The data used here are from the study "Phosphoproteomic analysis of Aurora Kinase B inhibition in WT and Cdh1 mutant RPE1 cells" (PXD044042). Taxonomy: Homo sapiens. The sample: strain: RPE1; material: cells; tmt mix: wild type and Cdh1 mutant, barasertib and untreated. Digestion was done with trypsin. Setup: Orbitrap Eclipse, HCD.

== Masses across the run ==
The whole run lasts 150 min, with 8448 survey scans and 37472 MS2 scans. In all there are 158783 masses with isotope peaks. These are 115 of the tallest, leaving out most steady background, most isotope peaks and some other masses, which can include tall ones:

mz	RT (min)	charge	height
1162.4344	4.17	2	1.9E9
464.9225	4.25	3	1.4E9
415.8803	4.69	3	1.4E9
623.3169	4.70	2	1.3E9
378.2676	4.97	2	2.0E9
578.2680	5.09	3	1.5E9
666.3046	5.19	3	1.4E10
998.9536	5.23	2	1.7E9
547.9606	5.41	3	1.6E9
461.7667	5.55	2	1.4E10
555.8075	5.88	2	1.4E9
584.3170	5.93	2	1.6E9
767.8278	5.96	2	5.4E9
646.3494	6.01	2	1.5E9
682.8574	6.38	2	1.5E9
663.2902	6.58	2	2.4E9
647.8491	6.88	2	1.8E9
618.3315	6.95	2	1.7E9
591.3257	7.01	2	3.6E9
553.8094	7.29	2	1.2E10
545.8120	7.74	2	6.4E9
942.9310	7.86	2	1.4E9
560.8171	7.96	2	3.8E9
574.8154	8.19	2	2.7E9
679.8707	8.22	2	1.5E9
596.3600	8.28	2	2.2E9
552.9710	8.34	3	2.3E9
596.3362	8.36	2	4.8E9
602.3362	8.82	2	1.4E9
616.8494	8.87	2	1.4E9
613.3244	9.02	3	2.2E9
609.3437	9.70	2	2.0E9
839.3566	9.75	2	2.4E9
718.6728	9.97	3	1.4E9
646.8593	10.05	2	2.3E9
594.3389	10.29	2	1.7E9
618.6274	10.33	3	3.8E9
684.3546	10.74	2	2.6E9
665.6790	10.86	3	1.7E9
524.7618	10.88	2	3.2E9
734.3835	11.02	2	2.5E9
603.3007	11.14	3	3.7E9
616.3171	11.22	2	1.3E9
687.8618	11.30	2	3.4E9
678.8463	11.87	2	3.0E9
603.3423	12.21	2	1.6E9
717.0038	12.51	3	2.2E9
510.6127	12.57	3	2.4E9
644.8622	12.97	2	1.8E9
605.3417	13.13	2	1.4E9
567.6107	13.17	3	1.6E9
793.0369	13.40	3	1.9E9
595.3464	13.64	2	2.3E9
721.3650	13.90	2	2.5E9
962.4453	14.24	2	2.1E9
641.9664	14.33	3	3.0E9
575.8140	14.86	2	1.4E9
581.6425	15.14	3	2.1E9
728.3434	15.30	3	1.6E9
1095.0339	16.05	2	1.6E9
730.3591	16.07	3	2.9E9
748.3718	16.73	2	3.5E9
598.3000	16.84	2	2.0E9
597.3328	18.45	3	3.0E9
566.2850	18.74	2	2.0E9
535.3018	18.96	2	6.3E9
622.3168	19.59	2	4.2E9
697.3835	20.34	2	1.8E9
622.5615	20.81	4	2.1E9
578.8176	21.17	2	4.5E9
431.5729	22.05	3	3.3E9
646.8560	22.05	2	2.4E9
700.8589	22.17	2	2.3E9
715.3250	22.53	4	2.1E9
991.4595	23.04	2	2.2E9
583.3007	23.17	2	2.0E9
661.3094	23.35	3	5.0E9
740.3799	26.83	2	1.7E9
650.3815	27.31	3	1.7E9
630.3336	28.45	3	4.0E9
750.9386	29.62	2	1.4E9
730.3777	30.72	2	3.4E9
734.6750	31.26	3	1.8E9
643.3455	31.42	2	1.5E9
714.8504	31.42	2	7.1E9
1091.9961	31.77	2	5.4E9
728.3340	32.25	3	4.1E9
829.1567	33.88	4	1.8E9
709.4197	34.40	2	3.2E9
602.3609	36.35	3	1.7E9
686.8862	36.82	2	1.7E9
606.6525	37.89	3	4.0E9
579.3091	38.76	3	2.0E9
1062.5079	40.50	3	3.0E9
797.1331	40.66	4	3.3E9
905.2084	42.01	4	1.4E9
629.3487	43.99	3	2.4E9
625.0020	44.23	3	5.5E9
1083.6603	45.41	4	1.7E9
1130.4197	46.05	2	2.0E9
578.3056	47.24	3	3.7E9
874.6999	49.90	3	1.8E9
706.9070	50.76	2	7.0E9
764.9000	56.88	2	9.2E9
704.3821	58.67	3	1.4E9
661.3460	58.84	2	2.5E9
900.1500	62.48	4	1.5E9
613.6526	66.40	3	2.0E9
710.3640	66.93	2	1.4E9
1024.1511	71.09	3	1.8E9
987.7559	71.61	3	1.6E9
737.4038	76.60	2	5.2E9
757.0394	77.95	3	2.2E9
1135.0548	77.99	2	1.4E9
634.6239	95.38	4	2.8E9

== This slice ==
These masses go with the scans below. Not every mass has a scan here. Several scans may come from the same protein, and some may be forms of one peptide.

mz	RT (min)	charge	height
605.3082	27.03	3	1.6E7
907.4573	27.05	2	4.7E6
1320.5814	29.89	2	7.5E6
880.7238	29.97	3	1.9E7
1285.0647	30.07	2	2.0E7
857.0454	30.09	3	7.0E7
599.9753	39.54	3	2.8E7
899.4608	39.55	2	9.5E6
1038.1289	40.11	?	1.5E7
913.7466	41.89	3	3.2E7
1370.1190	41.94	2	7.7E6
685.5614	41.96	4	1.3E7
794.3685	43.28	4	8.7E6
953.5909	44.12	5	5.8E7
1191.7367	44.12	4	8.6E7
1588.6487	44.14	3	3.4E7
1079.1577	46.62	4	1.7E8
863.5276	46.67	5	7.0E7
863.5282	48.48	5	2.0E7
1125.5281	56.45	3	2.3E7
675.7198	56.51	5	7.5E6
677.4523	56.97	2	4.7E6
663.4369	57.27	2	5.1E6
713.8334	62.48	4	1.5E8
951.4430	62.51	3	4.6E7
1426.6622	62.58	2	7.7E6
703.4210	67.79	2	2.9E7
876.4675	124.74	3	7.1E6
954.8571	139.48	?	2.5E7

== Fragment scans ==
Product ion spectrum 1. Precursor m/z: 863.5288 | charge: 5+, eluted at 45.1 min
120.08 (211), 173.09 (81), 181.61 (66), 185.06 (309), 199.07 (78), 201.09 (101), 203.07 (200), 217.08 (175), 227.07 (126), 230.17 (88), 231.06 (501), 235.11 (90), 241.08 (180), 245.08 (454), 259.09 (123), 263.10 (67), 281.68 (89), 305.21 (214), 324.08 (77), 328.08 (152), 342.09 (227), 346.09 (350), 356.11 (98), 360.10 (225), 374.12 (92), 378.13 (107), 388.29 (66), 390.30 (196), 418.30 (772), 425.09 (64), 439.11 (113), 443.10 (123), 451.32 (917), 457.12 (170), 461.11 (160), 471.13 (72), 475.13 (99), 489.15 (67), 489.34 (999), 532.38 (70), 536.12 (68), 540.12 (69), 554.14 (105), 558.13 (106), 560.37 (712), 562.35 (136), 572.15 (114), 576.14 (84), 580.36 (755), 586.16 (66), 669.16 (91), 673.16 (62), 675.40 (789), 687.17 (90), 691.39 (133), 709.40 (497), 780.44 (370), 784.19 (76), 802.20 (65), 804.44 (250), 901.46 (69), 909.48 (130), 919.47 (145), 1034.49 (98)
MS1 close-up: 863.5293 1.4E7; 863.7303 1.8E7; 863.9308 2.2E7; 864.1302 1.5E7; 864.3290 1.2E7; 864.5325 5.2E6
Best match: unassigned

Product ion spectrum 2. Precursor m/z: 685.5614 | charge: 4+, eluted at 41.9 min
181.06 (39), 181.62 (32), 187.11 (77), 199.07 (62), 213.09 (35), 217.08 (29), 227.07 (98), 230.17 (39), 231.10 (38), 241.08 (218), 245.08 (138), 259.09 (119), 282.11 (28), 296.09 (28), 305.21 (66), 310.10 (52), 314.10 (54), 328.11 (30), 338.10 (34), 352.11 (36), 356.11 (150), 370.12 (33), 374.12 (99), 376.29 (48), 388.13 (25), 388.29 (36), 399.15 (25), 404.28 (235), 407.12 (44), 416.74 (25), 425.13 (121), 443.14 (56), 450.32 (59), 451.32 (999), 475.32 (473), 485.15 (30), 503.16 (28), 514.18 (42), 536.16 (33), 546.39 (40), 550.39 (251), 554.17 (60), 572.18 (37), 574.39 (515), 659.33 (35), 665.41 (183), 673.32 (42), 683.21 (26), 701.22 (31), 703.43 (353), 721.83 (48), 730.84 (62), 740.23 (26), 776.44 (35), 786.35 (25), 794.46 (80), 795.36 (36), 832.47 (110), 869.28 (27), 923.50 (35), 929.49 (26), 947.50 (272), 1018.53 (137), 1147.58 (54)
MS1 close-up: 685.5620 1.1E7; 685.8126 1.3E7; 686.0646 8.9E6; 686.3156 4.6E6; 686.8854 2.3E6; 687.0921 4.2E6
Best match: (+304.21)-VAVEEDAES(+79.97)EDEEEEDVK(+304.21) (very strong)
Explained peaks:
- 451.32: y1
- 550.39: y2
- 665.41: y3
- 794.46: y4
- 923.50: y5
- 404.28: b1
- 475.32: b2
- 574.39: b3
- 703.43: b4
- 832.47: b5
- 947.50: b6
- 1018.53: b7
- 1147.58: b8
- 776.44: y4-H2O
- 929.49: b6-H2O
- 376.29: a1
- 546.39: a3
- 217.08: int. ED-CO
- 227.07: int. ED-H2O
- 231.10: int. EE-CO
- 241.08: int. EE-H2O
- 245.08: int. ED
- 259.09: int. EE
- 356.11: int. EED-H2O
- 370.12: int. EEE-H2O
- 374.12: int. EED
- 388.13: int. EEE
- 503.16: int. EDEE
- 305.21: whole tag

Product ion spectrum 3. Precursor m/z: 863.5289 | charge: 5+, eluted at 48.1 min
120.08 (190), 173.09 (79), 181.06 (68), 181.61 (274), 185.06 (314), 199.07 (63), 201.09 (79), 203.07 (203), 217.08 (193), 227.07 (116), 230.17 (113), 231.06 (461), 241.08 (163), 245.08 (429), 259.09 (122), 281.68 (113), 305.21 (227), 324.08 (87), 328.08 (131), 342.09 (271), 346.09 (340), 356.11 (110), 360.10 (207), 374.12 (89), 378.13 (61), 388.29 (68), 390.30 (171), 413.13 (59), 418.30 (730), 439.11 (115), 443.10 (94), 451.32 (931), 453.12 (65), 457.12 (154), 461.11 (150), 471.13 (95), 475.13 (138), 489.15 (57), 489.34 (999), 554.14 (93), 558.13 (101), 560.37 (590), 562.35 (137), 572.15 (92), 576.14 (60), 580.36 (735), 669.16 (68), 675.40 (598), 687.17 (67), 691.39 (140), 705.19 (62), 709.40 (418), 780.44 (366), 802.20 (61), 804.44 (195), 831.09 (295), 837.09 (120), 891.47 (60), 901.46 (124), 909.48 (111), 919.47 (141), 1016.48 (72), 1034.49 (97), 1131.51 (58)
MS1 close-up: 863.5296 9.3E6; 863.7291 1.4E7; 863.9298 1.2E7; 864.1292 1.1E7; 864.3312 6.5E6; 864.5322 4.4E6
Best match: unassigned

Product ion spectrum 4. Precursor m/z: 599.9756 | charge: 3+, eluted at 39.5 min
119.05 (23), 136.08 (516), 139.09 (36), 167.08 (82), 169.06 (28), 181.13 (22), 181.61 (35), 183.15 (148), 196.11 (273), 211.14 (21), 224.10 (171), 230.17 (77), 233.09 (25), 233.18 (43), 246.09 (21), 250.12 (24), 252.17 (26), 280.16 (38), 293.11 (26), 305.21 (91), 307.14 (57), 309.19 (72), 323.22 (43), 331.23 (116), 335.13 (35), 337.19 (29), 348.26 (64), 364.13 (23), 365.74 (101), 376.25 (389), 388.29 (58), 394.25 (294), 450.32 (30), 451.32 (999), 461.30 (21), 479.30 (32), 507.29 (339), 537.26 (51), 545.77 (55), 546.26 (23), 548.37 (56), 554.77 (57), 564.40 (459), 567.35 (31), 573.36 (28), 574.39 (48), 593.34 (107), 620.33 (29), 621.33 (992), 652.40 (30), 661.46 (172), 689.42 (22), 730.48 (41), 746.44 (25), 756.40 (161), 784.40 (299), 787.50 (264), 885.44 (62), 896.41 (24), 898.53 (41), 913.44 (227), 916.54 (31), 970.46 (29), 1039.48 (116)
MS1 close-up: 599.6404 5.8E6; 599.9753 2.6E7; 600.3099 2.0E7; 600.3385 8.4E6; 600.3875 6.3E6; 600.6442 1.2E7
Best match: (+304.21)-AMNYEGS(+79.97)PIK(+304.21) (very strong)
Explained peaks:
- 451.32: y1
- 564.40: y2
- 661.46: y3
- 331.23: y3++
- 376.25: b1
- 507.29: b2
- 621.33: b3
- 784.40: b4
- 913.44: b5
- 970.46: b6
- 730.48: y4-H3PO4
- 365.74: y4-H3PO4++
- 787.50: y5-H3PO4
- 394.25: y5-H3PO4++
- 916.54: y6-H3PO4
- 896.41: b5-NH3
- 1039.48: b7-H3PO4
- 348.26: a1
- 479.30: a2
- 593.34: a3
- 756.40: a4
- 885.44: a5
- 183.15: int. PI-CO
- 211.14: int. PI
- 246.09: int. MN
- 293.11: int. YE
- 136.08: Imm-Y
- 305.21: whole tag

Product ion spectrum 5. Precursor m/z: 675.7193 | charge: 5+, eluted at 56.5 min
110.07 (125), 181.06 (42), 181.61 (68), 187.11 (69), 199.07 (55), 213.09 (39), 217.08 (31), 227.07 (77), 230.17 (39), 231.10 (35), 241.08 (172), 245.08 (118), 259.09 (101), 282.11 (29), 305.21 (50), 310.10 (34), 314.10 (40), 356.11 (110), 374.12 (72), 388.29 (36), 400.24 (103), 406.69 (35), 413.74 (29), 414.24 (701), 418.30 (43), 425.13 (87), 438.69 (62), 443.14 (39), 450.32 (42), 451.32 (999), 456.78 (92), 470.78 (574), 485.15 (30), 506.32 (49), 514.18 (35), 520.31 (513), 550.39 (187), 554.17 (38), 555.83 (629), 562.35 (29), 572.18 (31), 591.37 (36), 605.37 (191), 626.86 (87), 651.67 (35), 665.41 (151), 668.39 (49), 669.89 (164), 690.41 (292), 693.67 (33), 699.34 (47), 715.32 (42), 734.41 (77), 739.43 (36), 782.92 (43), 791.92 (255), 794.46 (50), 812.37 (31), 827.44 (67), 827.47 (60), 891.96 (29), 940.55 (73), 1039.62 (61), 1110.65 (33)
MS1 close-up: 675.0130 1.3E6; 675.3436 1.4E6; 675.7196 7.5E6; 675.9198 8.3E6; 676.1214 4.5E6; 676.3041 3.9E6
Relative to scan 2, this peptide measures about 635.34 Da heavier. Recurring here: scan 2's y1, y2, y3 and y4. Moved by the same mass: scan 2's b1 to 1039.62 (b7 here), b2 to 1110.65 (b8 here).
Best match: (+304.21)-ISGQHLVAVEEDAES(+79.97)EDEEEEDVK(+304.21) (very strong)
Explained peaks:
- 451.32: y1
- 550.39: y2
- 665.41: y3
- 794.46: y4
- 418.30: b1
- 562.35: b3
- 690.41: b4
- 827.47: b5
- 414.24: b5++
- 940.55: b6
- 470.78: b6++
- 1039.62: b7
- 520.31: b7++
- 1110.65: b8
- 555.83: b8++
- 605.37: b9++
- 669.89: b10++
- 734.41: b11++
- 791.92: b12++
- 827.44: b13++
- 891.96: b14++
- 812.37: y11-H3PO4++
- 782.92: b12-H2O++
- 217.08: int. ED-CO
- 227.07: int. ED-H2O
- 231.10: int. EE-CO
- 241.08: int. EE-H2O
- 245.08: int. ED
- 259.09: int. EE
- 356.11: int. EED-H2O
- 374.12: int. EED
- 110.07: Imm-H
- 305.21: whole tag

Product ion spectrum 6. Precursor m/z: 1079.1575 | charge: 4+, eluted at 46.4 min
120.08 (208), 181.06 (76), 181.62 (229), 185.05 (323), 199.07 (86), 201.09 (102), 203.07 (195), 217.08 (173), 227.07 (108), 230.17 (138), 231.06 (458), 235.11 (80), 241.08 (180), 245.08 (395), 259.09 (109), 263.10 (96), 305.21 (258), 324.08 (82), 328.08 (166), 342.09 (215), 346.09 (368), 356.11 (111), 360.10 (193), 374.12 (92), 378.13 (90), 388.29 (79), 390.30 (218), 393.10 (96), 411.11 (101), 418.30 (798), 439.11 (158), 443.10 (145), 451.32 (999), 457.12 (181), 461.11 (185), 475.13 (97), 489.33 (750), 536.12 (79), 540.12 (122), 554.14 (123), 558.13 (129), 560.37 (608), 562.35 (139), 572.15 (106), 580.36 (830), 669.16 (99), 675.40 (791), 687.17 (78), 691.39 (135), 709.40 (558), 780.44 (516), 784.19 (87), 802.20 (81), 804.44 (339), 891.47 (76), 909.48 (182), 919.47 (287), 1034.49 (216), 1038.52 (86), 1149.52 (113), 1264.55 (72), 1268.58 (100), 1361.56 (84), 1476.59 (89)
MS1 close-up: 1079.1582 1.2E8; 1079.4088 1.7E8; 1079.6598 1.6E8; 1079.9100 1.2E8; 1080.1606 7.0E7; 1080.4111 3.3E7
Best match: (+304.21)-LAADEDDDDD(-18.01)DEEDDDEDDDDDDFDDEEAEEK(+304.21) (weak); or (+304.21)-LAADEDDDDDD(-18.01)EEDDDEDDDDDDFDDEEAEEK(+304.21) (very weak)
Positional isomers that this scan does not fully resolve.
Explained peaks (top candidate):
- 451.32: y1
- 580.36: y2
- 709.40: y3
- 780.44: y4
- 909.48: y5
- 1038.52: y6
- 1268.58: y8
- 418.30: b1
- 489.33: b2
- 560.37: b3
- 675.40: b4
- 804.44: b5
- 919.47: b6
- 1034.49: b7
- 1149.52: b8
- 1264.55: b9
- 1361.56: b10
- 1476.59: b11
- 562.35: y2-H2O
- 691.39: y3-H2O
- 891.47: y5-H2O
- 390.30: a1
- 201.09: int. EA
- 203.07: int. DD-CO
- 217.08: int. DE-CO
- 227.07: int. DE-H2O
- 231.06: int. DD
- 235.11: int. DF-CO
- 241.08: int. EE-H2O
- 245.08: int. DE
- 259.09: int. EE
- 263.10: int. DF
- 324.08: int. D(-18.01)DE-H2O
- 328.08: int. DDD(-18.01)
- 342.09: int. D(-18.01)DE
- 346.09: int. DDD
- 356.11: int. DEE-H2O
- 360.10: int. DED
- 374.12: int. DEE
- 378.13: int. DDF
- 443.10: int. DDDD(-18.01)
- 457.12: int. DD(-18.01)DE
- 461.11: int. DDDD
- 475.13: int. DEDD
- 120.08: Imm-F
- 305.21: whole tag

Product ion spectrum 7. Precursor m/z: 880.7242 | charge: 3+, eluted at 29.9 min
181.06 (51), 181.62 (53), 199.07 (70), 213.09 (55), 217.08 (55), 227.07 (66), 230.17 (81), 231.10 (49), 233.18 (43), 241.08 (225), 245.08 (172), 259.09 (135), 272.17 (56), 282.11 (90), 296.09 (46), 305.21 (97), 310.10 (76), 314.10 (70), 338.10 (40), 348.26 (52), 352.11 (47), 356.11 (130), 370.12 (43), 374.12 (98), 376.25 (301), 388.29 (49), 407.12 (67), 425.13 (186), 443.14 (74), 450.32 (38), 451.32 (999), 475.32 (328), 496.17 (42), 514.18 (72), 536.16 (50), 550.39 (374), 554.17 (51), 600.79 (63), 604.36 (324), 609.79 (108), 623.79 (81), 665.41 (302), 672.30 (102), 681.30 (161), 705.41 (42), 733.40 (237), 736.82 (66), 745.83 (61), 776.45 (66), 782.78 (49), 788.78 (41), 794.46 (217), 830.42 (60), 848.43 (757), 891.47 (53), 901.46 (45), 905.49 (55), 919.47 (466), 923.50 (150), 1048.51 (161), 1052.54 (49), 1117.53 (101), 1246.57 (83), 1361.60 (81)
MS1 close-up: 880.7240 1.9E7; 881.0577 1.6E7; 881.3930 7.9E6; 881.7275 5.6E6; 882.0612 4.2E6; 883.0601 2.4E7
Relative to scan 2, this peptide measures about 99.07 Da lighter. The peaks in common include that scan's y1, y2, y3, y4 and y5. Shifted by that mass: scan 2's b2 to 376.25 (b1 here), b3 to 475.32 (b2 here), b4 to 604.36 (b3 here), b5 to 733.40 (b4 here), b6 to 848.43 (b5 here).
Best match: (+304.21)-AVEEDAES(+79.97)EDEEEEDVK(+304.21) (very strong)
Explained peaks:
- 451.32: y1
- 550.39: y2
- 665.41: y3
- 794.46: y4
- 923.50: y5
- 1052.54: y6
- 376.25: b1
- 475.32: b2
- 604.36: b3
- 733.40: b4
- 848.43: b5
- 919.47: b6
- 1048.51: b7
- 776.45: y4-H2O
- 905.49: y5-H2O
- 830.42: b5-H2O
- 901.46: b6-H2O
- 1117.53: b8-H3PO4
- 1246.57: b9-H3PO4
- 1361.60: b10-H3PO4
- 348.26: a1
- 705.41: a4
- 891.47: a6
- 217.08: int. ED-CO
- 227.07: int. ED-H2O
- 231.10: int. EE-CO
- 241.08: int. EE-H2O
- 245.08: int. ED
- 259.09: int. EE
- 356.11: int. EED-H2O
- 374.12: int. EED
- 305.21: whole tag

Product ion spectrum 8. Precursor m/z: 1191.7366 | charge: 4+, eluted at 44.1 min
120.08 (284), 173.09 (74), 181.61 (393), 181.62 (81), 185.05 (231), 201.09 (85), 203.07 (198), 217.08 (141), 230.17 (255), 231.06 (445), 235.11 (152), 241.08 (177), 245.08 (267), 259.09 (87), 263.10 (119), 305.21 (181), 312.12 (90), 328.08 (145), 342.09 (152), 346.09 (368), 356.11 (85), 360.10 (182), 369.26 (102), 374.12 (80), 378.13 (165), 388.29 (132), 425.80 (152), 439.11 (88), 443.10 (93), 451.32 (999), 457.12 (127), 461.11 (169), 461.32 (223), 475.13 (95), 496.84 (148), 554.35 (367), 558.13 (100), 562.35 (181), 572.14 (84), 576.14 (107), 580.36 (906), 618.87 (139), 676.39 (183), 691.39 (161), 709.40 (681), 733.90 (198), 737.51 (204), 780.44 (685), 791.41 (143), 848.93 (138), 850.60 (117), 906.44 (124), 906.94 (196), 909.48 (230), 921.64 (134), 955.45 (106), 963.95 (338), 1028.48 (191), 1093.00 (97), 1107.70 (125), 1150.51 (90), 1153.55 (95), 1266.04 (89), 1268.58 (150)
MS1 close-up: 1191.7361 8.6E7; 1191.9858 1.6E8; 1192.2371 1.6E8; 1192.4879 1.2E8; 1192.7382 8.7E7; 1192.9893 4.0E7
Best match: (+304.21)-K(+304.21)LAADEDDDDDDEEDDDEDDDDDDFDDEEAEEK(+304.21) (very strong)
Explained peaks:
- 451.32: y1
- 580.36: y2
- 709.40: y3
- 780.44: y4
- 909.48: y5
- 1153.55: y7
- 1268.58: y8
- 737.51: b1
- 369.26: b1++
- 850.60: b2
- 425.80: b2++
- 921.64: b3
- 461.32: b3++
- 496.84: b4++
- 1107.70: b5
- 554.35: b5++
- 618.87: b6++
- 676.39: b7++
- 733.90: b8++
- 791.41: b9++
- 848.93: b10++
- 906.44: b11++
- 963.95: b12++
- 1028.48: b13++
- 1093.00: b14++
- 1150.51: b15++
- 562.35: y2-H2O
- 691.39: y3-H2O
- 955.45: b12-NH3++
- 173.09: int. EA-CO
- 201.09: int. EA
- 203.07: int. DD-CO
- 217.08: int. DE-CO
- 231.06: int. DD
- 235.11: int. DF-CO
- 241.08: int. EE-H2O
- 245.08: int. DE
- 259.09: int. EE
- 263.10: int. DF
- 342.09: int. DED-H2O
- 346.09: int. DDD
- 356.11: int. DEE-H2O
- 360.10: int. DED
- 374.12: int. DEE
- 378.13: int. DDF
- 461.11: int. DDDD
- 475.13: int. DEDD
- 120.08: Imm-F
- 305.21: whole tag
- 906.94: b11++ M+1

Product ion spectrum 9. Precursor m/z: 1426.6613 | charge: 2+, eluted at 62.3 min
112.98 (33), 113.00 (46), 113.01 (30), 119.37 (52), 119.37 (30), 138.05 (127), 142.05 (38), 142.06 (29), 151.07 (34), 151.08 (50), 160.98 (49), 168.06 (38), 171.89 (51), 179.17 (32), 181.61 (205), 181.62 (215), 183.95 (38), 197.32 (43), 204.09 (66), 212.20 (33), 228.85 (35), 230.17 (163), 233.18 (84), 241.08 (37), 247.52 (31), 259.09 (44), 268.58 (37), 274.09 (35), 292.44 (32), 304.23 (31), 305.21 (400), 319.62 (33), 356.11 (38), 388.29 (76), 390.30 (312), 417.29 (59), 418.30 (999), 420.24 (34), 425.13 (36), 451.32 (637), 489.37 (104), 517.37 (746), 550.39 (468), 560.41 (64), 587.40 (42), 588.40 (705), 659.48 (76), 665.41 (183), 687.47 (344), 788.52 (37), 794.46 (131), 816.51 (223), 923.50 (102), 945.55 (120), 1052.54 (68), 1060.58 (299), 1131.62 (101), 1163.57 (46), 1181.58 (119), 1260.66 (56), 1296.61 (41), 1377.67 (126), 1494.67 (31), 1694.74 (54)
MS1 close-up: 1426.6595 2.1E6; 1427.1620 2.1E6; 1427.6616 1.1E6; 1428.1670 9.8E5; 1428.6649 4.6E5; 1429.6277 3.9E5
Relative to scan 2, this peptide measures about 113.09 Da heavier. Shared peaks include that scan's y1, y2, y3, y4 and y5. Moved by the same mass: that scan's b1 to 517.37 (b2 here), b2 to 588.40 (b3 here), b3 to 687.47 (b4 here), b4 to 816.51 (b5 here), b5 to 945.55 (b6 here).
Best match: (+304.21)-LVAVEEDAES(+79.97)EDEEEEDVK(+304.21) (very strong)
Explained peaks:
- 451.32: y1
- 550.39: y2
- 665.41: y3
- 794.46: y4
- 923.50: y5
- 1052.54: y6
- 1181.58: y7
- 1296.61: y8
- 418.30: b1
- 517.37: b2
- 588.40: b3
- 687.47: b4
- 816.51: b5
- 945.55: b6
- 1060.58: b7
- 1131.62: b8
- 1260.66: b9
- 1163.57: y7-H2O
- 1494.67: y10-H3PO4
- 1694.74: y12-H3PO4
- 390.30: a1
- 489.37: a2
- 560.41: a3
- 659.48: a4
- 788.52: a5
- 1377.67: parent-H3PO4++
- 241.08: int. EE-H2O
- 259.09: int. EE
- 305.21: whole tag

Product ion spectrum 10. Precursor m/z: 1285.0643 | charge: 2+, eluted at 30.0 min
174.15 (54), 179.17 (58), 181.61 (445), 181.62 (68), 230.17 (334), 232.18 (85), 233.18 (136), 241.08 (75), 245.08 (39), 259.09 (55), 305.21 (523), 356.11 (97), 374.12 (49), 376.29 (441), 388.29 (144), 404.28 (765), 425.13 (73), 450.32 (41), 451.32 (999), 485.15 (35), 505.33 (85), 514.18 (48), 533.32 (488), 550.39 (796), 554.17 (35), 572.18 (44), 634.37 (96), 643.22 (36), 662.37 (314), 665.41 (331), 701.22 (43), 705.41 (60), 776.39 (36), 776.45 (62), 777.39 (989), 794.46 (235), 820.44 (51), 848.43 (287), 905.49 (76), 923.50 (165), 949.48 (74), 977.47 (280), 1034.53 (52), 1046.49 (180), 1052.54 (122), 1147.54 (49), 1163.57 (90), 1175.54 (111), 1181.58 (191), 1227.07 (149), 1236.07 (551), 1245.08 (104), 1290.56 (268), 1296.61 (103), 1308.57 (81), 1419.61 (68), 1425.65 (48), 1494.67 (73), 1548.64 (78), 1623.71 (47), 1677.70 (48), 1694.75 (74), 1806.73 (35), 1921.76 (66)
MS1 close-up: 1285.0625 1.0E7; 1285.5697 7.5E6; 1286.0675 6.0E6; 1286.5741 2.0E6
Compared with scan 7, the neutral mass is about 71.04 Da lighter. Shared peaks include that scan's y1, y2, y3, y4, y5 and y6. Shifted by that mass: scan 7's b2 to 404.28 (b1 here), b3 to 533.32 (b2 here), b4 to 662.37 (b3 here), b5 to 777.39 (b4 here), b6 to 848.43 (b5 here).
Best match: (+304.21)-VEEDAES(+79.97)EDEEEEDVK(+304.21) (very strong)
Explained peaks:
- 451.32: y1
- 550.39: y2
- 665.41: y3
- 794.46: y4
- 923.50: y5
- 1052.54: y6
- 1181.58: y7
- 1296.61: y8
- 1425.65: y9
- 404.28: b1
- 533.32: b2
- 662.37: b3
- 777.39: b4
- 848.43: b5
- 977.47: b6
- 776.45: y4-H2O
- 905.49: y5-H2O
- 1034.53: y6-H2O
- 1163.57: y7-H2O
- 1494.67: y10-H3PO4
- 1623.71: y11-H3PO4
- 1694.75: y12-H3PO4
- 1046.49: b7-H3PO4
- 1175.54: b8-H3PO4
- 1290.56: b9-H3PO4
- 1419.61: b10-H3PO4
- 1548.64: b11-H3PO4
- 1677.70: b12-H3PO4
- 1806.73: b13-H3PO4
- 1921.76: b14-H3PO4
- 376.29: a1
- 505.33: a2
- 634.37: a3
- 820.44: a5
- 949.48: a6
- 1236.07: parent-H3PO4++
- 241.08: int. EE-H2O
- 245.08: int. ED
- 259.09: int. EE
- 356.11: int. EED-H2O
- 374.12: int. EED
- 305.21: whole tag

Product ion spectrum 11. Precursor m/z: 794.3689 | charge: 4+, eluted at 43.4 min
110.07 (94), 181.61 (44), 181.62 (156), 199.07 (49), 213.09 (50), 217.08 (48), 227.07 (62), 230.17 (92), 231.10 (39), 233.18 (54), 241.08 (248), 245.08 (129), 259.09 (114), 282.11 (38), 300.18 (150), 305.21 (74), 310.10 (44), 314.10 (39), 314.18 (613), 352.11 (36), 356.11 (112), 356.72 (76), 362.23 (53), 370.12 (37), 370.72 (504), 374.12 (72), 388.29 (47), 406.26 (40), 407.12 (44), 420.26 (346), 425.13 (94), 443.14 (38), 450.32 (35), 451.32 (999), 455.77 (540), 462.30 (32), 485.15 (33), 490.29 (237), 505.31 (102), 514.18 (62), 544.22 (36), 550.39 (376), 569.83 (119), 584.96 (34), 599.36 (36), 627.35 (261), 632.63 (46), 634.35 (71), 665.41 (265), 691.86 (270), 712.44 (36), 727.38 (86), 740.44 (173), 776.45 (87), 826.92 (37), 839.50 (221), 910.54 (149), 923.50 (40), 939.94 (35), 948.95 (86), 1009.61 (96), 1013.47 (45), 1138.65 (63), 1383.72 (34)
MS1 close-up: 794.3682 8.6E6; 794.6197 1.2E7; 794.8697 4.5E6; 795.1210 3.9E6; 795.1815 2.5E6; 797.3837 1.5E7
Compared with scan 5, this peptide measures about 200.11 Da lighter. The peaks in common include that scan's y1, y2 and y3. Shifted by that mass, divided by the ion's charge: that scan's b3 to 362.23 (b1 here), b4 to 490.29 (b2 here), b5 to 627.35 (b3 here), b5++ to 314.18 (b3++ here), b6 to 740.44 (b4 here).
Best match: (+304.21)-GQHLVAVEEDAES(+79.97)EDEEEEDVK(+304.21) (very strong)
Explained peaks:
- 451.32: y1
- 550.39: y2
- 665.41: y3
- 923.50: y5
- 362.23: b1
- 490.29: b2
- 627.35: b3
- 314.18: b3++
- 740.44: b4
- 370.72: b4++
- 839.50: b5
- 420.26: b5++
- 910.54: b6
- 455.77: b6++
- 1009.61: b7
- 505.31: b7++
- 1138.65: b8
- 569.83: b8++
- 634.35: b9++
- 691.86: b10++
- 727.38: b11++
- 776.45: y4-H2O
- 462.30: a2
- 599.36: a3
- 712.44: a4
- 217.08: int. ED-CO
- 227.07: int. ED-H2O
- 231.10: int. EE-CO
- 241.08: int. EE-H2O
- 245.08: int. ED
- 259.09: int. EE
- 356.11: int. EED-H2O
- 374.12: int. EED
- 110.07: Imm-H
- 305.21: whole tag

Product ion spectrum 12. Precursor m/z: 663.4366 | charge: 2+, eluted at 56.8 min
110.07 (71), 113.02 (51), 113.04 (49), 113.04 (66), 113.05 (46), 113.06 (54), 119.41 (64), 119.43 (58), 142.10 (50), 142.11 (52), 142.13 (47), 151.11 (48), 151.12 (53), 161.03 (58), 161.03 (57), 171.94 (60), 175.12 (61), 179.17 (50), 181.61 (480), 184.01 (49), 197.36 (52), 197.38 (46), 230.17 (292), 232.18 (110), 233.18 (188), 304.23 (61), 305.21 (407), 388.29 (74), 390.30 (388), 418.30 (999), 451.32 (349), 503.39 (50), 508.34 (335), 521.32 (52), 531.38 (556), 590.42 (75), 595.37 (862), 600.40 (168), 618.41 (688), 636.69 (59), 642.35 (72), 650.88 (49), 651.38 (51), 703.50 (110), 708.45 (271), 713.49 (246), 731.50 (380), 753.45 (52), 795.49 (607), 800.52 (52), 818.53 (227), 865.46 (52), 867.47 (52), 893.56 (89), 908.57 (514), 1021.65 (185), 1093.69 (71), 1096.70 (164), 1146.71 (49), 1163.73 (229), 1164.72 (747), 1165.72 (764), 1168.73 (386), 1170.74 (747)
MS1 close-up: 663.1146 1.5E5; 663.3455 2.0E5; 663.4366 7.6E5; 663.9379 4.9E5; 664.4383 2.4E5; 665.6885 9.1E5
Best match: (+304.21)-LLSISGK(+304.21) (moderate); or (+304.21)-LLSLSGK(+304.21) (very weak)
The sequence fits with Ile and with Leu.
Explained peaks (top candidate):
- 451.32: y1
- 508.34: y2
- 595.37: y3
- 708.45: y4
- 795.49: y5
- 908.57: y6
- 418.30: b1
- 531.38: b2
- 618.41: b3
- 731.50: b4
- 818.53: b5
- 600.40: b3-H2O
- 713.49: b4-H2O
- 800.52: b5-H2O
- 390.30: a1
- 503.39: a2
- 590.42: a3
- 703.50: a4
- 305.21: whole tag

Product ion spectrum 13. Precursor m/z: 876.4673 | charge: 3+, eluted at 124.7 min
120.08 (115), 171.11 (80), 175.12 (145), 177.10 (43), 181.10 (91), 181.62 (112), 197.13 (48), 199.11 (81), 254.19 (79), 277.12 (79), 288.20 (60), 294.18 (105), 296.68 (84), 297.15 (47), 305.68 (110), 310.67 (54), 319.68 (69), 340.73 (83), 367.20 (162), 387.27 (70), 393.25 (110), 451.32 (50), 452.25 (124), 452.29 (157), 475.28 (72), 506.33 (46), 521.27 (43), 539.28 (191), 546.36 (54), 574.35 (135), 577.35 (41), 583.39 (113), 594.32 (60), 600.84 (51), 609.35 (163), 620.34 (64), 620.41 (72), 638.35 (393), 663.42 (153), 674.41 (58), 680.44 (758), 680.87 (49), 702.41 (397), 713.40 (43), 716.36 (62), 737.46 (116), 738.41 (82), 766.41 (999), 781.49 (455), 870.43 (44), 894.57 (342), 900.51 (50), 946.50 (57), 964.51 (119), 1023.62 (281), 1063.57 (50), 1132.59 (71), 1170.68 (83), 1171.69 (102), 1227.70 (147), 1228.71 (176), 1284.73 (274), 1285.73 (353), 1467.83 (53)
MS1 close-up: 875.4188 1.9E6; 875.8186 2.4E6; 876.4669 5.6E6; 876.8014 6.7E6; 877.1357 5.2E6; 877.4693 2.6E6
Best match: (+304.21)-M(+15.99)SVQPTVS(+79.97)LGGFEITPPVVLR (very strong)
Explained peaks:
- 175.12: y1
- 288.20: y2
- 387.27: y3
- 583.39: y5
- 680.44: y6
- 340.73: y6++
- 781.49: y7
- 894.57: y8
- 1023.62: y9
- 1170.68: y10
- 1227.70: y11
- 1284.73: y12
- 452.25: b1
- 539.28: b2
- 638.35: b3
- 766.41: b4
- 964.51: b6
- 1063.57: b7
- 663.42: y6-NH3
- 475.28: b2-CH4SO
- 521.27: b2-H2O
- 574.35: b3-CH4SO
- 620.34: b3-H2O
- 702.41: b4-CH4SO
- 900.51: b6-CH4SO
- 946.50: b6-H2O
- 1132.59: b8-H3PO4
- 738.41: a4
- 171.11: int. LG
- 181.10: int. PT-H2O
- 197.13: int. PV
- 199.11: int. PT
- 277.12: int. FE
- 294.18: int. PPV
- 393.25: int. PPVV
- 506.33: int. PPVVL
- 120.08: Imm-F
- 1171.69: y10 M+1
- 1228.71: y11 M+1
- 1285.73: y12 M+1

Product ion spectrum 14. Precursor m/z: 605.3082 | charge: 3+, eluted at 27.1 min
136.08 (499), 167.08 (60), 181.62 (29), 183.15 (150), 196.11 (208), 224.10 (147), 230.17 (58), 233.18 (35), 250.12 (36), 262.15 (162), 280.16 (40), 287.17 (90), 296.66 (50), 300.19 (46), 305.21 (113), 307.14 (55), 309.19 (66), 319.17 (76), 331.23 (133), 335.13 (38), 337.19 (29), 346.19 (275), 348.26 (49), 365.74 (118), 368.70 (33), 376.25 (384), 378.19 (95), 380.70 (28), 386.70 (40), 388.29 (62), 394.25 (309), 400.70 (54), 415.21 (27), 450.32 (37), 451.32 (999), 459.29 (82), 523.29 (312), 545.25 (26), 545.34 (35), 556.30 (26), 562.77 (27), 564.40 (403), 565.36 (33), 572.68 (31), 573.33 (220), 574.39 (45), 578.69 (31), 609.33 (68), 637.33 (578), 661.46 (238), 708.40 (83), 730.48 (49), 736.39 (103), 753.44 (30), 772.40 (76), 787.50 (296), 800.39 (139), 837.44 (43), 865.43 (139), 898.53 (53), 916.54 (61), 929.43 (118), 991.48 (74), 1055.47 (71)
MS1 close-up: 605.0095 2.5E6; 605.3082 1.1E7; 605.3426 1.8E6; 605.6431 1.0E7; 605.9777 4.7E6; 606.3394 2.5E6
Compared with scan 4, the neutral mass is about 16.00 Da heavier. Shared peaks include scan 4's b1, y1, y2, y3 and y3++. Moved by the same mass: that scan's b2 to 523.29, b3 to 637.33, b4 to 800.39, b5 to 929.43.
Best match: (+304.21)-AM(+15.99)NYEGS(+79.97)PIK(+304.21) (very strong)
Explained peaks:
- 451.32: y1
- 564.40: y2
- 661.46: y3
- 331.23: y3++
- 376.25: b1
- 523.29: b2
- 637.33: b3
- 800.39: b4
- 929.43: b5
- 730.48: y4-H3PO4
- 365.74: y4-H3PO4++
- 787.50: y5-H3PO4
- 394.25: y5-H3PO4++
- 916.54: y6-H3PO4
- 459.29: b2-CH4SO
- 573.33: b3-CH4SO
- 736.39: b4-CH4SO
- 865.43: b5-CH4SO
- 1055.47: b7-H3PO4
- 348.26: a1
- 609.33: a3
- 772.40: a4
- 136.08: Imm-Y
- 305.21: whole tag

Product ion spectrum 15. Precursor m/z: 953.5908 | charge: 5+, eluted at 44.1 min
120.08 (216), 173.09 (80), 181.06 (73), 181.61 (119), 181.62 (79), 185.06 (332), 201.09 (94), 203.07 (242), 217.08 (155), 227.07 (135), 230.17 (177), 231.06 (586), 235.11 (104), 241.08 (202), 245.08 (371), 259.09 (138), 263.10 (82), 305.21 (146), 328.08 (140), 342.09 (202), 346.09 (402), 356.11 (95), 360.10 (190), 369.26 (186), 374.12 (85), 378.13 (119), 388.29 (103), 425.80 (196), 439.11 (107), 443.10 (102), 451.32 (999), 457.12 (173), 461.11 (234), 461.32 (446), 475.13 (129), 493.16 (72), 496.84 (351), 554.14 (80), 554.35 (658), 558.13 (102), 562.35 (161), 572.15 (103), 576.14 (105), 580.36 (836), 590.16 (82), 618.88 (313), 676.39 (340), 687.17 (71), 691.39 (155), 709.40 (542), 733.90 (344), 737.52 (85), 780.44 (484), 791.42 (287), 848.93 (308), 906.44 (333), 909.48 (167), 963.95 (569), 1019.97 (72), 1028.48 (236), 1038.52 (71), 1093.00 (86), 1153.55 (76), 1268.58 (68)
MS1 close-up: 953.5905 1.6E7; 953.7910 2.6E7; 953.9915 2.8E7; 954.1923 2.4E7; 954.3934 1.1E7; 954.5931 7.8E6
Same neutral mass as scan 8, at another charge and at about the same time. Recurring here: scan 8's b14++, y1, y2, y3, y4, y5, y7 and y8.
Best match: (+304.21)-K(+304.21)LAADEDDDDDDEEDDDEDDDDDDFDDEEAEEK(+304.21) (very strong)
Explained peaks:
- 451.32: y1
- 580.36: y2
- 709.40: y3
- 780.44: y4
- 909.48: y5
- 1038.52: y6
- 1153.55: y7
- 1268.58: y8
- 737.52: b1
- 369.26: b1++
- 425.80: b2++
- 461.32: b3++
- 496.84: b4++
- 554.35: b5++
- 618.88: b6++
- 676.39: b7++
- 733.90: b8++
- 791.42: b9++
- 848.93: b10++
- 906.44: b11++
- 963.95: b12++
- 1028.48: b13++
- 1093.00: b14++
- 562.35: y2-H2O
- 691.39: y3-H2O
- 1019.97: b13-NH3++
- 173.09: int. EA-CO
- 201.09: int. EA
- 203.07: int. DD-CO
- 217.08: int. DE-CO
- 227.07: int. DE-H2O
- 231.06: int. DD
- 235.11: int. DF-CO
- 241.08: int. EE-H2O
- 245.08: int. DE
- 259.09: int. EE
- 263.10: int. DF
- 342.09: int. DED-H2O
- 346.09: int. DDD
- 356.11: int. DEE-H2O
- 360.10: int. DED
- 374.12: int. DEE
- 378.13: int. DDF
- 461.11: int. DDDD
- 475.13: int. DEDD
- 493.16: int. DDDF
- 120.08: Imm-F
- 305.21: whole tag

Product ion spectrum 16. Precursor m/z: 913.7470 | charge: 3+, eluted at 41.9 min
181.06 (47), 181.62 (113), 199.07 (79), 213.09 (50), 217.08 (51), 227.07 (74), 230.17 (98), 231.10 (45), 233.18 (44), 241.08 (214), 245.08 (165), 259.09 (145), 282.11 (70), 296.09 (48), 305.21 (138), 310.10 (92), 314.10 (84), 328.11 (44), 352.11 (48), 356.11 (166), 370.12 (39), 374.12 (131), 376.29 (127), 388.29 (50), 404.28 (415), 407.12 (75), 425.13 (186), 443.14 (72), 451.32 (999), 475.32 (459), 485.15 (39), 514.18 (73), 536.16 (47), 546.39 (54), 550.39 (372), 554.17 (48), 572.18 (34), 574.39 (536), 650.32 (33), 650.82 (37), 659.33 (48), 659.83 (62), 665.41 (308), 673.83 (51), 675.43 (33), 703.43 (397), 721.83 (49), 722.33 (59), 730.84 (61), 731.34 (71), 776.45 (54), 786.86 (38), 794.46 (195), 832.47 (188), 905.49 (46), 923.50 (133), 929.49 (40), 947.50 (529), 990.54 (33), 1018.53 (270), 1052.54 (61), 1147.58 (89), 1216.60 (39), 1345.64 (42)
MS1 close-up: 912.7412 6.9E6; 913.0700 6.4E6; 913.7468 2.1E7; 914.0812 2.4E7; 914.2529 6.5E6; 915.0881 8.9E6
Same neutral mass as scan 2, at another charge and at about the same time. Shared peaks include that scan's b6, b7, b8, y1, y2, y3, y4 and y5.
Best match: (+304.21)-VAVEEDAES(+79.97)EDEEEEDVK(+304.21) (very strong)
Explained peaks:
- 451.32: y1
- 550.39: y2
- 665.41: y3
- 794.46: y4
- 923.50: y5
- 1052.54: y6
- 404.28: b1
- 475.32: b2
- 574.39: b3
- 703.43: b4
- 832.47: b5
- 947.50: b6
- 1018.53: b7
- 1147.58: b8
- 776.45: y4-H2O
- 905.49: y5-H2O
- 929.49: b6-H2O
- 1216.60: b9-H3PO4
- 1345.64: b10-H3PO4
- 376.29: a1
- 546.39: a3
- 675.43: a4
- 990.54: a7
- 217.08: int. ED-CO
- 227.07: int. ED-H2O
- 231.10: int. EE-CO
- 241.08: int. EE-H2O
- 245.08: int. ED
- 259.09: int. EE
- 356.11: int. EED-H2O
- 374.12: int. EED
- 305.21: whole tag

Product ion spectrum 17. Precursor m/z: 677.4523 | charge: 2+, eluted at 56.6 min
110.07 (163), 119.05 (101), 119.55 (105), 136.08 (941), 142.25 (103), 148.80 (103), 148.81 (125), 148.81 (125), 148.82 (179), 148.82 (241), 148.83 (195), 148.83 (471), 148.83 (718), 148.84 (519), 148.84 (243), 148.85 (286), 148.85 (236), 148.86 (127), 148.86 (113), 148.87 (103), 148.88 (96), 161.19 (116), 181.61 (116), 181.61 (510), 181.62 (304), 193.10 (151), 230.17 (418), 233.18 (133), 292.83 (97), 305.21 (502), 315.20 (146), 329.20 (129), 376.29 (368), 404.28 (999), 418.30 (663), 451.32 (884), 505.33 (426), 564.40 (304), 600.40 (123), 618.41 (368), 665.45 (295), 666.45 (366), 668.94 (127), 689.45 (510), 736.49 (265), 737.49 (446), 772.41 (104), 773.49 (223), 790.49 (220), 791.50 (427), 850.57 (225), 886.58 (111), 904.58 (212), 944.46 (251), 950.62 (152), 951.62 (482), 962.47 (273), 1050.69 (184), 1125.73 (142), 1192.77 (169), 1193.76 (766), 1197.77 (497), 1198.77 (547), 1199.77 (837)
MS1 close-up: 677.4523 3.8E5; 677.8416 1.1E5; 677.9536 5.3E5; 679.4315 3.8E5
Best match: (+304.21)-VTLATLK(+304.21) (very strong)
Explained peaks:
- 451.32: y1
- 564.40: y2
- 665.45: y3
- 736.49: y4
- 950.62: y6
- 404.28: b1
- 505.33: b2
- 618.41: b3
- 689.45: b4
- 790.49: b5
- 600.40: b3-H2O
- 376.29: a1
- 305.21: whole tag

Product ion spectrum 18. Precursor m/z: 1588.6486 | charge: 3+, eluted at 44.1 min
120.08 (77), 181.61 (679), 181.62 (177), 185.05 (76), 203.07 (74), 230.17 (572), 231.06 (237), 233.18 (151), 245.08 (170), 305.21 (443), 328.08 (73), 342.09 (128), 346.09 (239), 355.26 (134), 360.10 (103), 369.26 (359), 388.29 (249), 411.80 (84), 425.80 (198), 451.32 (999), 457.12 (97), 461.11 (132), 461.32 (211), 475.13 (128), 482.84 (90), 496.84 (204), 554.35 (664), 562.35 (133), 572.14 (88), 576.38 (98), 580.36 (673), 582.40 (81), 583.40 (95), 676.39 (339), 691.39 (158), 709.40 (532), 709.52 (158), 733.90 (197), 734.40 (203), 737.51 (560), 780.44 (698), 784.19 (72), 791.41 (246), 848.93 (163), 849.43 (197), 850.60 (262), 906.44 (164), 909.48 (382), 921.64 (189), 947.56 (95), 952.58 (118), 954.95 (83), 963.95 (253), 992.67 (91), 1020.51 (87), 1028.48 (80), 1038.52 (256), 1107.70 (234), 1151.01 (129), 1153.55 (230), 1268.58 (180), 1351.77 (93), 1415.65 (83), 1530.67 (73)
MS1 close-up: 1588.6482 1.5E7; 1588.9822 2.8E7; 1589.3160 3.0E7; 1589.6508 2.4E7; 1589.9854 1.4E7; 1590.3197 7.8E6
The same neutral mass as scan 15, at another charge and at about the same time. Shared peaks include that scan's y1, y2, y3, y4, y5, y6, y7 and y8.
Best match: (+304.21)-K(+304.21)LAADEDDDDDDEEDDDEDDDDDDFDDEEAEEK(+304.21) (very strong)
Explained peaks:
- 451.32: y1
- 580.36: y2
- 709.40: y3
- 780.44: y4
- 909.48: y5
- 1038.52: y6
- 1153.55: y7
- 1268.58: y8
- 1415.65: y9
- 1530.67: y10
- 737.51: b1
- 369.26: b1++
- 850.60: b2
- 425.80: b2++
- 921.64: b3
- 461.32: b3++
- 992.67: b4
- 496.84: b4++
- 1107.70: b5
- 554.35: b5++
- 1351.77: b7
- 676.39: b7++
- 733.90: b8++
- 791.41: b9++
- 848.93: b10++
- 906.44: b11++
- 963.95: b12++
- 1028.48: b13++
- 562.35: y2-H2O
- 691.39: y3-H2O
- 1020.51: y6-H2O
- 954.95: b12-H2O++
- 709.52: a1
- 203.07: int. DD-CO
- 231.06: int. DD
- 245.08: int. DE
- 342.09: int. DED-H2O
- 346.09: int. DDD
- 360.10: int. DED
- 461.11: int. DDDD
- 475.13: int. DEDD
- 120.08: Imm-F
- 305.21: whole tag
- 734.40: b8++ M+1
- 849.43: b10++ M+1

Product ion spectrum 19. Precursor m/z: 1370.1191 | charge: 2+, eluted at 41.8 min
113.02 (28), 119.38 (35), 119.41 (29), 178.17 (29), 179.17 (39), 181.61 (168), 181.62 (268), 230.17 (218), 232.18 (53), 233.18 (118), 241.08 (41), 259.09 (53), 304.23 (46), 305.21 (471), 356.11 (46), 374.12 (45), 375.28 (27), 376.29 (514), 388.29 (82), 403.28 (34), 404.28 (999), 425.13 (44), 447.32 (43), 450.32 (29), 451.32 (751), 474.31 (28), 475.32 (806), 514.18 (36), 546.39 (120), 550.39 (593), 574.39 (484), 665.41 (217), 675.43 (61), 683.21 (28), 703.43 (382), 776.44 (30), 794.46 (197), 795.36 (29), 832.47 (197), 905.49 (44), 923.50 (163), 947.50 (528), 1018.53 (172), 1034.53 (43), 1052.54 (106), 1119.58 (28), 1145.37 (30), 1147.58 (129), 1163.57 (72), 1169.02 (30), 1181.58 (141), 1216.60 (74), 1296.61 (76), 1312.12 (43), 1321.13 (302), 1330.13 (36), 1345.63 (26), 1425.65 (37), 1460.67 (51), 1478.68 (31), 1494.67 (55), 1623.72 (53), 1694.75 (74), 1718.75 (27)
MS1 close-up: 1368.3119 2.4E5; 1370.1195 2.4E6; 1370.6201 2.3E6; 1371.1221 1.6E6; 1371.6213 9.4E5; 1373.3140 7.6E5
The same neutral mass as scan 16, at another charge and at about the same time. Shared peaks include scan 16's b7, b8, y1, y2, y3, y4, y5 and y6.
Best match: (+304.21)-VAVEEDAES(+79.97)EDEEEEDVK(+304.21) (very strong)
Explained peaks:
- 451.32: y1
- 550.39: y2
- 665.41: y3
- 794.46: y4
- 923.50: y5
- 1052.54: y6
- 1181.58: y7
- 1296.61: y8
- 1425.65: y9
- 404.28: b1
- 475.32: b2
- 574.39: b3
- 703.43: b4
- 832.47: b5
- 947.50: b6
- 1018.53: b7
- 1147.58: b8
- 776.44: y4-H2O
- 905.49: y5-H2O
- 1034.53: y6-H2O
- 1163.57: y7-H2O
- 1494.67: y10-H3PO4
- 1623.72: y11-H3PO4
- 1694.75: y12-H3PO4
- 1216.60: b9-H3PO4
- 1345.63: b10-H3PO4
- 1460.67: b11-H3PO4
- 1718.75: b13-H3PO4
- 376.29: a1
- 447.32: a2
- 546.39: a3
- 675.43: a4
- 1119.58: a8
- 1321.13: parent-H3PO4++
- 241.08: int. EE-H2O
- 259.09: int. EE
- 356.11: int. EED-H2O
- 374.12: int. EED
- 305.21: whole tag

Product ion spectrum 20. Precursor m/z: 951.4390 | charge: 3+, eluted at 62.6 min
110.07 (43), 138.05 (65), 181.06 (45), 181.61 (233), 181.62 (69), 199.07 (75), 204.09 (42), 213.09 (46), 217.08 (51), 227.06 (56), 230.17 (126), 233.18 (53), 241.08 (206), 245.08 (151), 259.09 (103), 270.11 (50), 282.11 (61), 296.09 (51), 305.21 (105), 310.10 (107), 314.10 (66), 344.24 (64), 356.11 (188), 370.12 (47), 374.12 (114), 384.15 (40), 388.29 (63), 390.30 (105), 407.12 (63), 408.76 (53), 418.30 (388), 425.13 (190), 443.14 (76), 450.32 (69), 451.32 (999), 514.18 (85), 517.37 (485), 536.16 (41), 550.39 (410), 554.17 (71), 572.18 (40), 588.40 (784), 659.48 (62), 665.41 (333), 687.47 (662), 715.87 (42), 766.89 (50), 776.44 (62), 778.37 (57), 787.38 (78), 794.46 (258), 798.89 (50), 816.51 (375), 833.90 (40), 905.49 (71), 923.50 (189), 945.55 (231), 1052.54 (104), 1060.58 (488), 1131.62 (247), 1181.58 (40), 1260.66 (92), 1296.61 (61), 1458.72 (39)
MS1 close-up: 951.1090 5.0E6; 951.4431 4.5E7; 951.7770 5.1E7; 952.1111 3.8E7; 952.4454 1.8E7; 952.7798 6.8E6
The same neutral mass as scan 9, in a different charge state and at about the same time. The peaks in common include that scan's y1, y2, y3, y4, y5, y6, y7 and y8.
Best match: (+304.21)-LVAVEEDAES(+79.97)EDEEEEDVK(+304.21) (very strong)
Explained peaks:
- 451.32: y1
- 550.39: y2
- 665.41: y3
- 794.46: y4
- 923.50: y5
- 1052.54: y6
- 1181.58: y7
- 1296.61: y8
- 418.30: b1
- 517.37: b2
- 588.40: b3
- 687.47: b4
- 816.51: b5
- 945.55: b6
- 1060.58: b7
- 1131.62: b8
- 1260.66: b9
- 776.44: y4-H2O
- 905.49: y5-H2O
- 1458.72: b11-H3PO4
- 390.30: a1
- 659.48: a4
- 217.08: int. ED-CO
- 227.06: int. ED-H2O
- 241.08: int. EE-H2O
- 245.08: int. ED
- 259.09: int. EE
- 356.11: int. EED-H2O
- 374.12: int. EED
- 305.21: whole tag

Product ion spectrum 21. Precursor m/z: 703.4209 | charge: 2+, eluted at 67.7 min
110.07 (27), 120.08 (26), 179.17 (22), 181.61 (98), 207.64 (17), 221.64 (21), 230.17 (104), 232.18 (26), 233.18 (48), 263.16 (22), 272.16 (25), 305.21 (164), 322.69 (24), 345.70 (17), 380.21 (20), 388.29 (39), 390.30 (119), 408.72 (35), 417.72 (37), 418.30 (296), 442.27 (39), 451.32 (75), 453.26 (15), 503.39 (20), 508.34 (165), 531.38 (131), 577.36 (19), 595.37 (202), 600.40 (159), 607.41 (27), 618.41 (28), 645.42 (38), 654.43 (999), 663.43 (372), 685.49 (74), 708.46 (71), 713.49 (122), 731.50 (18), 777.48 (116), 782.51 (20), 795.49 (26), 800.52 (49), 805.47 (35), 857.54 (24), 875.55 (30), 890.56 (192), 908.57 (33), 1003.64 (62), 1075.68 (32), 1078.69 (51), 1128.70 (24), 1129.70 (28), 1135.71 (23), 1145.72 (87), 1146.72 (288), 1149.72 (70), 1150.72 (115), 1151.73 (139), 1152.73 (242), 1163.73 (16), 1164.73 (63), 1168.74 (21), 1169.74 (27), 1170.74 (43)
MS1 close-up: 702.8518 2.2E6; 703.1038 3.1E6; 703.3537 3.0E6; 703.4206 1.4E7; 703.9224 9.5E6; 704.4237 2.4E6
Best match: (+304.21)-LLS(+79.97)ISGK(+304.21) (weak); or (+304.21)-LLS(+79.97)LSGK(+304.21) (very weak)
The sequence fits with Ile and with Leu.
Explained peaks (top candidate):
- 451.32: y1
- 508.34: y2
- 595.37: y3
- 708.46: y4
- 418.30: b1
- 531.38: b2
- 577.36: y3-H2O
- 777.48: y5-H3PO4
- 890.56: y6-H3PO4
- 600.40: b3-H3PO4
- 713.49: b4-H3PO4
- 800.52: b5-H3PO4
- 857.54: b6-H3PO4
- 390.30: a1
- 503.39: a2
- 654.43: parent-H3PO4++
- 305.21: whole tag

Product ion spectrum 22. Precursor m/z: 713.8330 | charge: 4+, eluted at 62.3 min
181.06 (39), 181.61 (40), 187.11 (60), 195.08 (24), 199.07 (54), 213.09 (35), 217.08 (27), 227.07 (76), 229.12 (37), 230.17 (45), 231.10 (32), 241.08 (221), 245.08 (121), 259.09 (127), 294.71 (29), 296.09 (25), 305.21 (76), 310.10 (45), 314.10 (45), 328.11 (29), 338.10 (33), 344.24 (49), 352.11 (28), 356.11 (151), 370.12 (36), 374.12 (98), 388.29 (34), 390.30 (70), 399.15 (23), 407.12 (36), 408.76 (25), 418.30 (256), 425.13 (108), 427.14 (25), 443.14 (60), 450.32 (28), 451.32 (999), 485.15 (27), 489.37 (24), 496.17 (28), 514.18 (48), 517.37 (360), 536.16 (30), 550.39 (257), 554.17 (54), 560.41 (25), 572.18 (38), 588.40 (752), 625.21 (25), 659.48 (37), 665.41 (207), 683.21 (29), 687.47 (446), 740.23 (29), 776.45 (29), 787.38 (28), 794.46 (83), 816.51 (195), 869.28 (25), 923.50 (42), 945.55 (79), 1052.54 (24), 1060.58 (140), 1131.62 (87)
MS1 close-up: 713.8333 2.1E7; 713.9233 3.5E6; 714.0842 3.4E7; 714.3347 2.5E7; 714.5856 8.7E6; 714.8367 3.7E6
Same neutral mass as scan 9, in a different charge state and at about the same time. Shared peaks include that scan's b7, b8, y1, y2, y3, y4, y5 and y6.
Best match: (+304.21)-LVAVEEDAES(+79.97)EDEEEEDVK(+304.21) (very strong)
Explained peaks:
- 451.32: y1
- 550.39: y2
- 665.41: y3
- 794.46: y4
- 923.50: y5
- 1052.54: y6
- 418.30: b1
- 517.37: b2
- 588.40: b3
- 687.47: b4
- 816.51: b5
- 945.55: b6
- 1060.58: b7
- 1131.62: b8
- 776.45: y4-H2O
- 390.30: a1
- 489.37: a2
- 560.41: a3
- 659.48: a4
- 217.08: int. ED-CO
- 227.07: int. ED-H2O
- 229.12: int. VE
- 231.10: int. EE-CO
- 241.08: int. EE-H2O
- 245.08: int. ED
- 259.09: int. EE
- 356.11: int. EED-H2O
- 374.12: int. EED
- 305.21: whole tag

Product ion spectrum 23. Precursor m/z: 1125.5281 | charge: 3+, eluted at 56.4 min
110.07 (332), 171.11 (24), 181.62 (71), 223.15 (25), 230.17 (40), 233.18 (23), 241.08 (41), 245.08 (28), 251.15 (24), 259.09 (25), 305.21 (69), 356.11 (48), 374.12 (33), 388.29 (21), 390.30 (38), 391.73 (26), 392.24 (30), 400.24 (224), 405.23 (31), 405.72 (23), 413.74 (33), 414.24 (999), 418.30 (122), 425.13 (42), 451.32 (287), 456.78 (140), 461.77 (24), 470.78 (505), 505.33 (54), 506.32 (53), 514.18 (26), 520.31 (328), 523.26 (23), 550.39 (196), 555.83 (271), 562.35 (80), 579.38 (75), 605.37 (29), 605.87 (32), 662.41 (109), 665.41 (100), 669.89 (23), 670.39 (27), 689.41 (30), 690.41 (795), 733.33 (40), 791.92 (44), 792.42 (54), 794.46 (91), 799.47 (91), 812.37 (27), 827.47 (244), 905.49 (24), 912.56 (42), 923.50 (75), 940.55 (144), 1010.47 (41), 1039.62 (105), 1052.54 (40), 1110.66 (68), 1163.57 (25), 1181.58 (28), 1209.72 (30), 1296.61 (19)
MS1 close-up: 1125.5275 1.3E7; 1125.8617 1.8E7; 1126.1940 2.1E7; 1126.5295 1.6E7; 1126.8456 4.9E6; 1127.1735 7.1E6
Same neutral mass as scan 5, in a different charge state and at about the same time. Recurring here: that scan's b8++, b9++, b10++, b12++, y1, y2, y3 and y4.
Best match: (+304.21)-ISGQHLVAVEEDAES(+79.97)EDEEEEDVK(+304.21) (very strong)
Explained peaks:
- 451.32: y1
- 550.39: y2
- 665.41: y3
- 794.46: y4
- 923.50: y5
- 1052.54: y6
- 1181.58: y7
- 1296.61: y8
- 418.30: b1
- 505.33: b2
- 562.35: b3
- 690.41: b4
- 827.47: b5
- 414.24: b5++
- 940.55: b6
- 470.78: b6++
- 1039.62: b7
- 520.31: b7++
- 1110.66: b8
- 555.83: b8++
- 1209.72: b9
- 605.37: b9++
- 669.89: b10++
- 791.92: b12++
- 905.49: y5-H2O
- 1163.57: y7-H2O
- 405.23: b5-H2O++
- 405.72: b5-NH3++
- 461.77: b6-H2O++
- 390.30: a1
- 662.41: a4
- 799.47: a5
- 912.56: a6
- 171.11: int. VA
- 223.15: int. HL-CO
- 241.08: int. EE-H2O
- 245.08: int. ED
- 251.15: int. HL
- 259.09: int. EE
- 356.11: int. EED-H2O
- 374.12: int. EED
- 110.07: Imm-H
- 305.21: whole tag
- 605.87: b9++ M+1
- 670.39: b10++ M+1
- 792.42: b12++ M+1

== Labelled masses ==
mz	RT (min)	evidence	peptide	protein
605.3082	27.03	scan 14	(+304.21)-AM(+15.99)NYEGS(+79.97)PIK(+304.21)	NPM1
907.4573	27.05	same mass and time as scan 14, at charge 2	(+304.21)-AM(+15.99)NYEGS(+79.97)PIK(+304.21)	NPM1
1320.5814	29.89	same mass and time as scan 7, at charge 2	(+304.21)-AVEEDAES(+79.97)EDEEEEDVK(+304.21)	NPM1
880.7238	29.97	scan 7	(+304.21)-AVEEDAES(+79.97)EDEEEEDVK(+304.21)	NPM1
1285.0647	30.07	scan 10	(+304.21)-VEEDAES(+79.97)EDEEEEDVK(+304.21)	NPM1
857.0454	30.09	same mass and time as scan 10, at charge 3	(+304.21)-VEEDAES(+79.97)EDEEEEDVK(+304.21)	NPM1
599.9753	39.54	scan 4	(+304.21)-AMNYEGS(+79.97)PIK(+304.21)	NPM1
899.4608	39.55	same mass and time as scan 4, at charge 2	(+304.21)-AMNYEGS(+79.97)PIK(+304.21)	NPM1
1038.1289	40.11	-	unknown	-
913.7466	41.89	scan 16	(+304.21)-VAVEEDAES(+79.97)EDEEEEDVK(+304.21)	NPM1
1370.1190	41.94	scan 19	(+304.21)-VAVEEDAES(+79.97)EDEEEEDVK(+304.21)	NPM1
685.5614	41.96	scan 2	(+304.21)-VAVEEDAES(+79.97)EDEEEEDVK(+304.21)	NPM1
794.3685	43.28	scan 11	(+304.21)-GQHLVAVEEDAES(+79.97)EDEEEEDVK(+304.21)	NPM1
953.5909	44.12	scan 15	(+304.21)-K(+304.21)LAADEDDDDDDEEDDDEDDDDDDFDDEEAEEK(+304.21)	NPM1
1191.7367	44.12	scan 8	(+304.21)-K(+304.21)LAADEDDDDDDEEDDDEDDDDDDFDDEEAEEK(+304.21)	NPM1
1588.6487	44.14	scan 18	(+304.21)-K(+304.21)LAADEDDDDDDEEDDDEDDDDDDFDDEEAEEK(+304.21)	NPM1
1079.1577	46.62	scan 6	(+304.21)-LAADEDDDDD(-18.01)DEEDDDEDDDDDDFDDEEAEEK(+304.21) (only a guess)	NPM1, if the peptide is right
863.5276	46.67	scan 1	unknown	-
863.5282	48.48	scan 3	unknown	-
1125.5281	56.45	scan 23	(+304.21)-ISGQHLVAVEEDAES(+79.97)EDEEEEDVK(+304.21)	NPM1
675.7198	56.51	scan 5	(+304.21)-ISGQHLVAVEEDAES(+79.97)EDEEEEDVK(+304.21)	NPM1
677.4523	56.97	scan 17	(+304.21)-VTLATLK(+304.21)	NPM1
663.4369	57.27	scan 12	(+304.21)-LLSISGK(+304.21) (I or L uncertain)	NPM1 (or a close relative)
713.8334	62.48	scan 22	(+304.21)-LVAVEEDAES(+79.97)EDEEEEDVK(+304.21)	NPM1
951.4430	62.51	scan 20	(+304.21)-LVAVEEDAES(+79.97)EDEEEEDVK(+304.21)	NPM1
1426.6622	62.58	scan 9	(+304.21)-LVAVEEDAES(+79.97)EDEEEEDVK(+304.21)	NPM1
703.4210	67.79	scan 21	(+304.21)-LLS(+79.97)ISGK(+304.21) (I or L uncertain)	NPM1 (or a close relative)
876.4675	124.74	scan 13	(+304.21)-M(+15.99)SVQPTVS(+79.97)LGGFEITPPVVLR	NPM1
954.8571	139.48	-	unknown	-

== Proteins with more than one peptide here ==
- Scans 2, 4, 5, 7, 8, 9, 10, 11, 12, 13, 14, 15, 16, 17, 18, 19, 20, 21, 22 and 23: 11 peptides of Nucleophosmin (NPM1, P06748). These scans cover residues 64-101, 111-141 and 157-189 of its 294 residues. 1 of the peptides could also come from a close relative. Scan 6 may belong here too.